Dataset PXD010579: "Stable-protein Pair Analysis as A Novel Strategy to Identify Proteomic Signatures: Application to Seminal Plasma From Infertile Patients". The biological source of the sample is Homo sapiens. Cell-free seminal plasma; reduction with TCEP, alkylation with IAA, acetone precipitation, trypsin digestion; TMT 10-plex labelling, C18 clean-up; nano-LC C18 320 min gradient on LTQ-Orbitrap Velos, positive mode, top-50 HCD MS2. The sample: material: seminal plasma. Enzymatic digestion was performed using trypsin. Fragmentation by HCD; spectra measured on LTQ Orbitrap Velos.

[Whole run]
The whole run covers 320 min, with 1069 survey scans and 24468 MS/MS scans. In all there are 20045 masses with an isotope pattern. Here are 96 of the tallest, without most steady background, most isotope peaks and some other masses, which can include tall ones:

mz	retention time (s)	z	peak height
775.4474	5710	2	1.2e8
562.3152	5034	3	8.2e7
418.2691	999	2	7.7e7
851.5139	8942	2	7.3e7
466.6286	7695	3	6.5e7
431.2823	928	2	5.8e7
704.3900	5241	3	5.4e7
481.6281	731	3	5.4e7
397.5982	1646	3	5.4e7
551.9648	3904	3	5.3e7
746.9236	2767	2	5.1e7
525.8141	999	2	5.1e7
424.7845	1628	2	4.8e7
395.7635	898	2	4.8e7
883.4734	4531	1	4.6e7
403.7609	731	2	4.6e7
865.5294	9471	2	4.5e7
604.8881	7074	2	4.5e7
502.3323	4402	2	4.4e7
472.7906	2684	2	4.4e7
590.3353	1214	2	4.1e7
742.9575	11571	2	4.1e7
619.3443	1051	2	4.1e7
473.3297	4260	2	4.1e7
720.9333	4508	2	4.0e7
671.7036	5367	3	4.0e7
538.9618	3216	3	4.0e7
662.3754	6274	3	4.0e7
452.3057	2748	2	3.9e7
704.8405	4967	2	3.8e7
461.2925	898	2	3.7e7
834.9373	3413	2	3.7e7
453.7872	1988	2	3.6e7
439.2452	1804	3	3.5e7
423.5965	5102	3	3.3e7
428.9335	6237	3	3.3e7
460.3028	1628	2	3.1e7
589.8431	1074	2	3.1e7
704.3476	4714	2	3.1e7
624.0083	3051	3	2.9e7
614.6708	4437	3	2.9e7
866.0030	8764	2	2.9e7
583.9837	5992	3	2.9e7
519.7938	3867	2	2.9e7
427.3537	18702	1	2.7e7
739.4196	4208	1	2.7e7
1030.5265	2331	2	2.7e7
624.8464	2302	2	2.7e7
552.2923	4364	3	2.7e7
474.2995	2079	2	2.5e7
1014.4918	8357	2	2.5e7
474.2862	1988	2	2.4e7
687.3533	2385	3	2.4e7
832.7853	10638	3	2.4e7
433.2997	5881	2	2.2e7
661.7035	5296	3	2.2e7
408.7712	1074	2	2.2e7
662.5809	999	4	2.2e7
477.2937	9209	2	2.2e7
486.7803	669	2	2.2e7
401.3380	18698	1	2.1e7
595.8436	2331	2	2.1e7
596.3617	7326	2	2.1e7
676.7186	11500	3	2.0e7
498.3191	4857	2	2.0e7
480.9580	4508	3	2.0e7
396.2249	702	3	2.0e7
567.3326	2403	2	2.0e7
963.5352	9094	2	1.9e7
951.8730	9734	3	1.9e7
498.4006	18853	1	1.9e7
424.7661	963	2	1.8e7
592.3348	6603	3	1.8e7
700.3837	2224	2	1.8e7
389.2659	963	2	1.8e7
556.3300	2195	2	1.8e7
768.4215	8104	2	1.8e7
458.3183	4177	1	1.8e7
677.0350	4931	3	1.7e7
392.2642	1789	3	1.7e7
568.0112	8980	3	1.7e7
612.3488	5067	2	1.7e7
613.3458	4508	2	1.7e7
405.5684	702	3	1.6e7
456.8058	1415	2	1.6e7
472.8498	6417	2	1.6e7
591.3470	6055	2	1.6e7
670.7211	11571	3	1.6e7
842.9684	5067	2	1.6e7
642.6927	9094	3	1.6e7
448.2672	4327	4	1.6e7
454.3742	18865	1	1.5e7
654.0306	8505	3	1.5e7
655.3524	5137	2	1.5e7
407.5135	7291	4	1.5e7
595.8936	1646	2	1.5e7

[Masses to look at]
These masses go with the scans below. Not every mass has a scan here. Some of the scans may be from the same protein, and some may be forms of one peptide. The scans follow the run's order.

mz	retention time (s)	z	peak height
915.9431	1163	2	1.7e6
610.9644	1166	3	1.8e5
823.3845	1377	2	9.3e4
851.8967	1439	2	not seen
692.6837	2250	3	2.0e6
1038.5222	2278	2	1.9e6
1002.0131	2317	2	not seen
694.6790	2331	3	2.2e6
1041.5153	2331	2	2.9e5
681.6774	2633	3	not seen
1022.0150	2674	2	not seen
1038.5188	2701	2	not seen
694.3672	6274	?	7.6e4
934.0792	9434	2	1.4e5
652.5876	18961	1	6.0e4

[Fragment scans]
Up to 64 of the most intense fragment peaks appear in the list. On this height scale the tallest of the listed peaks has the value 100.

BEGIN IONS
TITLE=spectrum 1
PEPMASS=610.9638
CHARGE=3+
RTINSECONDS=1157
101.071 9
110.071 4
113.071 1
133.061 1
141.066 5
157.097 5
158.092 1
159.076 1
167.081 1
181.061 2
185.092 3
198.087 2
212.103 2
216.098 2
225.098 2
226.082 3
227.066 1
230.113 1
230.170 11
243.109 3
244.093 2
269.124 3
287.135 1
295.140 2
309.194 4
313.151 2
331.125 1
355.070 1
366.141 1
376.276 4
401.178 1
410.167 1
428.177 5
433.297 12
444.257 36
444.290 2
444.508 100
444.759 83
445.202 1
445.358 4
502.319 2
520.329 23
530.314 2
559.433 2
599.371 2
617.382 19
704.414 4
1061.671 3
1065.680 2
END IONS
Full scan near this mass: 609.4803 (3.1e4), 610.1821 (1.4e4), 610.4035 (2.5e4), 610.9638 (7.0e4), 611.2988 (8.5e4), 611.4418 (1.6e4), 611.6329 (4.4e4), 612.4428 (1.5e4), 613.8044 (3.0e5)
Matches: {"GTQNPSQDQGNSPSGK[TMT6plex]": "secure, 99%"}
Matched peaks: Imm-Q (101.071), b2-H2O (141.066), b2 (159.076), tag ion (230.170), b3-H2O (269.124), b3 (287.135), internal PSQ-H2O (295.140), y4++ (309.194), internal PSQ (313.151), internal SQD (331.125), y1 (376.276), b4 (401.178), internal PSQD (428.177), y2 (433.297), y3-H2O (502.319), y3 (520.329), y4-H2O (599.371), y4 (617.382), y5 (704.414)

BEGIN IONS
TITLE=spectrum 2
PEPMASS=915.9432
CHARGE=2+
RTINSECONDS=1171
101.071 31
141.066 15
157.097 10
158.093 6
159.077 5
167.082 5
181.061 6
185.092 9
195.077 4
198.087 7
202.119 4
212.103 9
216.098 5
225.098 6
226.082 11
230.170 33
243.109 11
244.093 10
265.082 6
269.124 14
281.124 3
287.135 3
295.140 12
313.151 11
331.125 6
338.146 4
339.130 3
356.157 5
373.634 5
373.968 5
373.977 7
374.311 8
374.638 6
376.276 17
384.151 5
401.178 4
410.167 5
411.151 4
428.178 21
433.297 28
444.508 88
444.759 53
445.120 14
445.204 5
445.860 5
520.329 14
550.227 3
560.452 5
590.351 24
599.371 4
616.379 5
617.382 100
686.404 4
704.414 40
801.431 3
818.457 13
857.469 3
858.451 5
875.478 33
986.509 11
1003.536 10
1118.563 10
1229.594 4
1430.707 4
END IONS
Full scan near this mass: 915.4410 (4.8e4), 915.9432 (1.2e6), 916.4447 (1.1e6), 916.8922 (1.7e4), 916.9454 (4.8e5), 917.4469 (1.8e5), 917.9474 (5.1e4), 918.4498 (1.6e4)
Same neutral mass as scan 1, in a different charge state and at about the same time. Recurring here: that scan's b2, b3, b4, y1, y2, y3, y4 and y5.
Matches: {"GTQNPSQDQGNSPSGK[TMT6plex]": "secure, 99%"}
Matched peaks: Imm-Q (101.071), b2-H2O (141.066), internal PS-CO (157.097), b2 (159.077), internal PS-H2O (167.082), internal PS (185.092), internal SQ-H2O (198.087), internal NP (212.103), internal SQ (216.098), tag ion (230.170), internal QN (243.109), internal QD (244.093), b3-H2O (269.124), b3 (287.135), internal PSQ-H2O (295.140), internal PSQ (313.151), internal SQD (331.125), internal GNSP (356.157), y1 (376.276), b4-NH3 (384.151), b4 (401.178), internal PSQD (428.178), y2 (433.297), y3 (520.329), y4-H2O (599.371), y4 (617.382), y5-H2O (686.404), y5 (704.414), y6-NH3 (801.431), y6 (818.457), y7-H2O (857.469), y7-NH3 (858.451), y7 (875.478), y8-NH3 (986.509), y8 (1003.536), y9 (1118.563), y10-NH3 (1229.594), y12 (1430.707)

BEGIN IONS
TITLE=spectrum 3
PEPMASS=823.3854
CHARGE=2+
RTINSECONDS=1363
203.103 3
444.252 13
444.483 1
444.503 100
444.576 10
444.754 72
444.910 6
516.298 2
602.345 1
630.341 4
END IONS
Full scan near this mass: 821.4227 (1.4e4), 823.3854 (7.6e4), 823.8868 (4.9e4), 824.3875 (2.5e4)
Matches: {"[TMT6plex]-GTQNPSQDQGNSPS": "uncertain, 60%", "something else": "uncertain, 40%"}
Matched peaks: y2 (203.103), b3 (516.298), a4 (602.345), b4 (630.341)

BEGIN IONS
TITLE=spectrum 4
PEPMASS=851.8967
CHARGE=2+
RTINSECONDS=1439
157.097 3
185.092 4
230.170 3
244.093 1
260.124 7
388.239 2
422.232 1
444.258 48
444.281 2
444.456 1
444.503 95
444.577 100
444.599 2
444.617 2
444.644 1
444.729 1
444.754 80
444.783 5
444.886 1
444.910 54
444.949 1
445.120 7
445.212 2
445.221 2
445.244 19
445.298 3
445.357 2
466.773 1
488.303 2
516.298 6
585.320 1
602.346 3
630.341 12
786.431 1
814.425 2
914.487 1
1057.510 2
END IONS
Matches: {"[TMT6plex]-GTQNPSQDQGNSPSG": "probable, 85%", "something else": "outside chance, 15%"}
Matched peaks: tag ion (230.170), y3 (260.124), b2 (388.239), a3 (488.303), b3 (516.298), a4 (602.346), b4 (630.341), a6 (786.431), b6 (814.425), b8 (1057.510)

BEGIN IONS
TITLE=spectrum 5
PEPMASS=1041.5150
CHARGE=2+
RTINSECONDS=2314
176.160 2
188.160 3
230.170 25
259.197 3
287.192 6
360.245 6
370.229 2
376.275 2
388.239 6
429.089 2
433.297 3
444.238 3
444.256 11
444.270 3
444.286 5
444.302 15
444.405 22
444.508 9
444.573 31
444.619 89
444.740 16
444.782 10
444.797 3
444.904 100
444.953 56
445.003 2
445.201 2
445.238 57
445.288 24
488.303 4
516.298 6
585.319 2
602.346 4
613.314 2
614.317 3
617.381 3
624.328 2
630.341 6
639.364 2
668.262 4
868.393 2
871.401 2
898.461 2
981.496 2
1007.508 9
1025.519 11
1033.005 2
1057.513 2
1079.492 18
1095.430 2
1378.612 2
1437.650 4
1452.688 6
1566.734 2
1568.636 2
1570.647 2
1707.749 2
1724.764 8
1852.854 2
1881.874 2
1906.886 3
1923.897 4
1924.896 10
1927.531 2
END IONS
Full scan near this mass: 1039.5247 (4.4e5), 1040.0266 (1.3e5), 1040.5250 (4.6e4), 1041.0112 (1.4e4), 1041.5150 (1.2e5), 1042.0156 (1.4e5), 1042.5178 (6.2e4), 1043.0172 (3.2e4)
Matches: {"[TMT6plex]-GTQNPSQDQGNSPSGK[TMT6plex] plus a sodium ion in place of a proton (+21.982 Da), site not determined": "uncertain, 40%", "something else": "uncertain, 60%"}
Matched peaks: tag ion (230.170), a1 (259.197), b1 (287.192), a2 (360.245), b2-H2O (370.229), y1 (376.275), b2 (388.239), y2 (433.297), a3 (488.303), b3 (516.298), a4 (602.346), b4-NH3 (613.314), y4 (617.381), b4 (630.341), p-NH3++ (1033.005), b8 (1079.492), b11 (1378.612), y12 (1452.688), y13 (1566.734)

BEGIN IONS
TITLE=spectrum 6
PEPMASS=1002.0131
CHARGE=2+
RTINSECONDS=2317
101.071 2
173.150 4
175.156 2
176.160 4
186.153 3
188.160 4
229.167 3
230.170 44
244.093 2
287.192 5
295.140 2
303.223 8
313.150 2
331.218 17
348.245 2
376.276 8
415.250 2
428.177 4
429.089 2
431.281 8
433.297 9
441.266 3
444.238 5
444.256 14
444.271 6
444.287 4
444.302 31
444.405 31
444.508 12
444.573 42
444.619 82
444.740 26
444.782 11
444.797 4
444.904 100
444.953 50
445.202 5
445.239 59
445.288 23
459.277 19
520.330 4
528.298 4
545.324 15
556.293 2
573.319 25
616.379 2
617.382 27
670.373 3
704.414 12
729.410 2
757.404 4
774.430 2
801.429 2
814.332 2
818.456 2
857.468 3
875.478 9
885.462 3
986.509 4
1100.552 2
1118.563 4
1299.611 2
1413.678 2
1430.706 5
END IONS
Compared with scan 2, this peptide measures about 172.14 Da heavier. Shared peaks include that scan's y2, y3, y4, y5, y6, y7, y9 and y12. Shifted by that mass: scan 2's b2 to 331.218 (b1 here), b3 to 459.277 (b2 here), b4 to 573.319 (b3 here).
Matches: {"[TMT6plex]-TQNPSQDQGNSPSGK[TMT6plex]": "secure, 99%"}
Matched peaks: Imm-Q (101.071), tag ion (230.170), internal PSQ-H2O (295.140), a1 (303.223), internal PSQ (313.150), b1 (331.218), y1 (376.276), internal PSQD (428.177), a2 (431.281), y2 (433.297), b2-H2O (441.266), b2 (459.277), y3 (520.330), a3 (545.324), b3-NH3 (556.293), b3 (573.319), y4 (617.382), b4 (670.373), y5 (704.414), a5 (729.410), b5 (757.404), y6-NH3 (801.429), y6 (818.456), y7-H2O (857.468), y7 (875.478), b6 (885.462), y8-NH3 (986.509), y9-H2O (1100.552), y9 (1118.563), b10 (1299.611), y12-NH3 (1413.678), y12 (1430.706)

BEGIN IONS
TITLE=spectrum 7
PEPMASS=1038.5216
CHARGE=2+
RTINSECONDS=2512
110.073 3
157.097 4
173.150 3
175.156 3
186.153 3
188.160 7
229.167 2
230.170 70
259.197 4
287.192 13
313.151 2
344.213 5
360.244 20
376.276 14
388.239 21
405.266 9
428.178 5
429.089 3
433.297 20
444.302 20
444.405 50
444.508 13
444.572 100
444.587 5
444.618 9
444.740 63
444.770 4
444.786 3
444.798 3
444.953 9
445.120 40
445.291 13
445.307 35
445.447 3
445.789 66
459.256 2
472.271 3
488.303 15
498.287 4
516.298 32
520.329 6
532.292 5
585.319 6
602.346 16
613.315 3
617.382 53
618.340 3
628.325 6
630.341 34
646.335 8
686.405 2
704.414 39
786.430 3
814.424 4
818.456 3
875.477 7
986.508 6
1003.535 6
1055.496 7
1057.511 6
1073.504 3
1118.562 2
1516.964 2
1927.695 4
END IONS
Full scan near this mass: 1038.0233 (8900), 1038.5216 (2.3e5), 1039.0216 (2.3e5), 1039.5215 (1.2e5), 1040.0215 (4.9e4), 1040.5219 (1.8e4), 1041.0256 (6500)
Matches: {"[TMT6plex]-GTQNP[Oxidation]SQDQGNSPSGK[TMT6plex]": "uncertain, 45%", "something else": "uncertain, 55%"}
Matched peaks: tag ion (230.170), a1 (259.197), b1 (287.192), a2 (360.244), y1 (376.276), b2 (388.239), y2 (433.297), a3 (488.303), b3-H2O (498.287), b3 (516.298), y3 (520.329), a4 (602.346), b4-NH3 (613.315), y4 (617.382), b4 (630.341), y5-H2O (686.405), y5 (704.414), y6 (818.456), y7 (875.477), y8-NH3 (986.508), y8 (1003.535), b8-H2O (1055.496), b8 (1073.504), y9 (1118.562)

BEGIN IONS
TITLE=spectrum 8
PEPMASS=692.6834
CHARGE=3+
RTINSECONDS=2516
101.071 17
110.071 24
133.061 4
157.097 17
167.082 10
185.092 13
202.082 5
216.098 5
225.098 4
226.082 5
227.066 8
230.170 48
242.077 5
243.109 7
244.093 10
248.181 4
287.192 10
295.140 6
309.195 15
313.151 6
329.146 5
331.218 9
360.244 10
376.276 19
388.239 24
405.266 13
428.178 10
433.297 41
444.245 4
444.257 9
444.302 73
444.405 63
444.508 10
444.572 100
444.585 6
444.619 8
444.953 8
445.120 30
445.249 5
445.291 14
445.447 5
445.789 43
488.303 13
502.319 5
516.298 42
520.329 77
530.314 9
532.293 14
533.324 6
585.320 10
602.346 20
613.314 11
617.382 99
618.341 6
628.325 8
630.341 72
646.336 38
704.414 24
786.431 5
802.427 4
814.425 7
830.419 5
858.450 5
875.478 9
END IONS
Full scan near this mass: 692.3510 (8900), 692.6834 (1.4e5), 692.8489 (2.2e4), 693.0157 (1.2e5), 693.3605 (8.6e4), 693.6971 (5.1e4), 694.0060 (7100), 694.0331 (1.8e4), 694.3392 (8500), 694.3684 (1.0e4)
Compared with scan 2, the neutral mass is about 245.16 Da heavier. Recurring here: scan 2's y1, y2, y3, y4, y5 and y7.
Matches: {"[TMT6plex]-GTQNP[Oxidation]SQDQGNSPSGK[TMT6plex]": "favoured, 70%", "something else": "outside chance, 30%"}
Matched peaks: Imm-Q (101.071), tag ion (230.170), b1 (287.192), y4++ (309.195), internal P[Oxidation]SQ (329.146), a2 (360.244), y1 (376.276), b2 (388.239), y2 (433.297), a3 (488.303), y3-H2O (502.319), b3 (516.298), y3 (520.329), a4 (602.346), b4-NH3 (613.314), y4 (617.382), b4 (630.341), y5 (704.414), a6 (802.427), b6 (830.419), y7-NH3 (858.450), y7 (875.478)

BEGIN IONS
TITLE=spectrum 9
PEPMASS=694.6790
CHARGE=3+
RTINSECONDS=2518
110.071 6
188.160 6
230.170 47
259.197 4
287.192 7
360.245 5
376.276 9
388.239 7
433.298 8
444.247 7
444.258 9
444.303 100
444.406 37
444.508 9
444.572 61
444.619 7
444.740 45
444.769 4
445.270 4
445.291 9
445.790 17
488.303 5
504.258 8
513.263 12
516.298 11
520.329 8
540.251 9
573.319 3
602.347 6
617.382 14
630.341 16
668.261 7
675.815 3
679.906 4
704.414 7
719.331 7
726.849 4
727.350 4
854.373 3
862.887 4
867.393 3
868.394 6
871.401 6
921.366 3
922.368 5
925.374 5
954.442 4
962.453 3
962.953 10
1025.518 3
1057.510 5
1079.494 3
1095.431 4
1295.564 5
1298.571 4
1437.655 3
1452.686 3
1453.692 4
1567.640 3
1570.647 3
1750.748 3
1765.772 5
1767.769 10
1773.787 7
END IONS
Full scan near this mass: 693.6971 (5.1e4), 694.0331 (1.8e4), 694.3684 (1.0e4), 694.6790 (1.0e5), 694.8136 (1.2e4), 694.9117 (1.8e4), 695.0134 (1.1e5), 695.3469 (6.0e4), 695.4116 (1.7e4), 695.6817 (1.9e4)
Matches: no reliable match

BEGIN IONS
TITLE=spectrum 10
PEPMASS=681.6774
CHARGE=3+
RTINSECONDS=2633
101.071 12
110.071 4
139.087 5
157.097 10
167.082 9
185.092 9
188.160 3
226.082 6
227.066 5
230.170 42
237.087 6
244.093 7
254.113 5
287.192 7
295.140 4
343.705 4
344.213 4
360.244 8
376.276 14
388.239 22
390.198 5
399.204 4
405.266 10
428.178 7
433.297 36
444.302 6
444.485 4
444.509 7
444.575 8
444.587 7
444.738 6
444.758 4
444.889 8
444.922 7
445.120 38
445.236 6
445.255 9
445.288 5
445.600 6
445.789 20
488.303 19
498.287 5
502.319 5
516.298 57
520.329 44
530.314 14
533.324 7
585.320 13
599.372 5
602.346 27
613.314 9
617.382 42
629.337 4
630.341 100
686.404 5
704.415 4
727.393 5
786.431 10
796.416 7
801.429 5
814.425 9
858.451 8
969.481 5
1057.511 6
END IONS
Compared with scan 2, this peptide measures about 212.14 Da heavier. Recurring here: scan 2's y1, y2, y3, y4 and y5.
Matches: {"[TMT6plex]-GTQNPSQDQGN[Ammonia-loss]SPSGK[TMT6plex]": "favoured, 70%", "something else": "outside chance, 30%"}
Matched peaks: Imm-Q (101.071), internal PS-CO (157.097), internal PS-H2O (167.082), internal PS (185.092), tag ion (230.170), internal QD (244.093), b1 (287.192), y5-H2O++ (343.705), a2 (360.244), y1 (376.276), b2 (388.239), internal PSQD (428.178), y2 (433.297), a3 (488.303), b3-H2O (498.287), y3-H2O (502.319), b3 (516.298), y3 (520.329), y4-H2O (599.372), a4 (602.346), b4-NH3 (613.314), y4 (617.382), b4 (630.341), y5-H2O (686.404), y5 (704.415), b5 (727.393), a6 (786.431), b6-H2O (796.416), y6 (801.429), b6 (814.425), y7 (858.451), y8-NH3 (969.481), b8 (1057.511)

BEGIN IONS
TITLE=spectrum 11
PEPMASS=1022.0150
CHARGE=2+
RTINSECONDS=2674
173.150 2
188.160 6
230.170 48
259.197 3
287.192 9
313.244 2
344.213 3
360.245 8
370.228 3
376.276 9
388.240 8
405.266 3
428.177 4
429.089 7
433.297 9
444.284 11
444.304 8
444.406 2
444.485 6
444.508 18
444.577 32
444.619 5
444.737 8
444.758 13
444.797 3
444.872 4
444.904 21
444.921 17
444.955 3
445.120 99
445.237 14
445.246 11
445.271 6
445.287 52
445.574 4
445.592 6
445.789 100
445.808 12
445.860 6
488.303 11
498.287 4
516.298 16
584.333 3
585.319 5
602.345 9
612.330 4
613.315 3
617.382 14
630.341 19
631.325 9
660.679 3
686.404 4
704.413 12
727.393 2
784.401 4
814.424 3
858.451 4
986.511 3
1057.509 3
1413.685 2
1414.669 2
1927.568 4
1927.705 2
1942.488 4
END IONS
Relative to scan 2, the neutral mass is about 212.14 Da heavier. Recurring here: scan 2's y1, y2, y4 and y5.
Matches: {"[TMT6plex]-GTQNPSQDQGN[Ammonia-loss]SPSGK[TMT6plex]": "favoured, 75%", "something else": "outside chance, 25%"}
Matched peaks: tag ion (230.170), a1 (259.197), b1 (287.192), a2 (360.245), b2-H2O (370.228), y1 (376.276), b2 (388.240), internal PSQD (428.177), y2 (433.297), a3 (488.303), b3-H2O (498.287), b3 (516.298), a4 (602.345), b4-H2O (612.330), b4-NH3 (613.315), y4 (617.382), b4 (630.341), y5-H2O (686.404), y5 (704.413), b5 (727.393), y6-NH3 (784.401), b6 (814.424), y7 (858.451), y8 (986.511), b8 (1057.509), y12 (1413.685)

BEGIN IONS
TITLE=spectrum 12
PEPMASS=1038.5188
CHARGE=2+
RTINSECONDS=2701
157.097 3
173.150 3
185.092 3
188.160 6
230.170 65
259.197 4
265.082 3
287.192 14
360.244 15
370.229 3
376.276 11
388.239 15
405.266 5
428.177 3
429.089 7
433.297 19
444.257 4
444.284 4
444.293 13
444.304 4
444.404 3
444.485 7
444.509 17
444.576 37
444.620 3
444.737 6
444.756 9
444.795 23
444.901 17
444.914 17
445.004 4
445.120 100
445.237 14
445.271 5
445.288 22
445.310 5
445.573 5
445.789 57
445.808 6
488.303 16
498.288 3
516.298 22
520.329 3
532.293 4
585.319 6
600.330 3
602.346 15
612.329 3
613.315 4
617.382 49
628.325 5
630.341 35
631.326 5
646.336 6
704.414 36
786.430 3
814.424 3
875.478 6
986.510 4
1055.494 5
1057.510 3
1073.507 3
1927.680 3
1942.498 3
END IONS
Matches: {"[TMT6plex]-GTQNP[Oxidation]SQDQGNSPSGK[TMT6plex]": "uncertain, 40%", "something else": "uncertain, 60%"}
Matched peaks: tag ion (230.170), a1 (259.197), b1 (287.192), a2 (360.244), b2-H2O (370.229), y1 (376.276), b2 (388.239), y2 (433.297), a3 (488.303), b3-H2O (498.288), b3 (516.298), y3 (520.329), a4 (602.346), b4-H2O (612.329), b4-NH3 (613.315), y4 (617.382), b4 (630.341), y5 (704.414), y7 (875.478), y8-NH3 (986.510), b8-H2O (1055.494), b8 (1073.507)

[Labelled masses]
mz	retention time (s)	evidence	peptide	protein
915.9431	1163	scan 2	GTQNPSQDQGNSPSGK[TMT6plex]	SEMG2 (or a close relative)
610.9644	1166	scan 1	GTQNPSQDQGNSPSGK[TMT6plex]	SEMG2 (or a close relative)
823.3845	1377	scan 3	[TMT6plex]-GTQNPSQDQGNSPS (uncertain)	SEMG2 (or a close relative), if the peptide is right
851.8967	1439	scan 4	[TMT6plex]-GTQNPSQDQGNSPSG	SEMG2 (or a close relative)
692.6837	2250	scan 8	[TMT6plex]-GTQNP[Oxidation]SQDQGNSPSGK[TMT6plex] (uncertain)	SEMG2 (or a close relative), if the peptide is right
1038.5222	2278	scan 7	[TMT6plex]-GTQNP[Oxidation]SQDQGNSPSGK[TMT6plex] (only a guess)	SEMG2 (or a close relative), if the peptide is right
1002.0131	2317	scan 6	[TMT6plex]-TQNPSQDQGNSPSGK[TMT6plex]	SEMG2 (or a close relative)
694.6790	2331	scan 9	not assigned	-
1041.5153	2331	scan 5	[TMT6plex]-GTQNPSQDQGNSPSGK[TMT6plex] + a sodium ion in place of a proton (+21.982 Da) (site open) (only a guess)	SEMG2 (or a close relative), if the peptide is right
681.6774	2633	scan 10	[TMT6plex]-GTQNPSQDQGN[Ammonia-loss]SPSGK[TMT6plex] (uncertain)	SEMG2 (or a close relative), if the peptide is right
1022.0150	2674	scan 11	[TMT6plex]-GTQNPSQDQGN[Ammonia-loss]SPSGK[TMT6plex] (uncertain)	SEMG2 (or a close relative), if the peptide is right
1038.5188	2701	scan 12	[TMT6plex]-GTQNP[Oxidation]SQDQGNSPSGK[TMT6plex] (only a guess)	SEMG2 (or a close relative), if the peptide is right
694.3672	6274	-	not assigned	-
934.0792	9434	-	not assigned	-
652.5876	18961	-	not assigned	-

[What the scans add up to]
- Scans 1, 2, 4 and 6: 3 peptides of Semenogelin-2 (SEMG2, Q02383). These scans cover residues 138-153 of its 582 residues. Each could also come from a close relative. Scans 3, 5, 7, 8, 10, 11 and 12 may belong here too.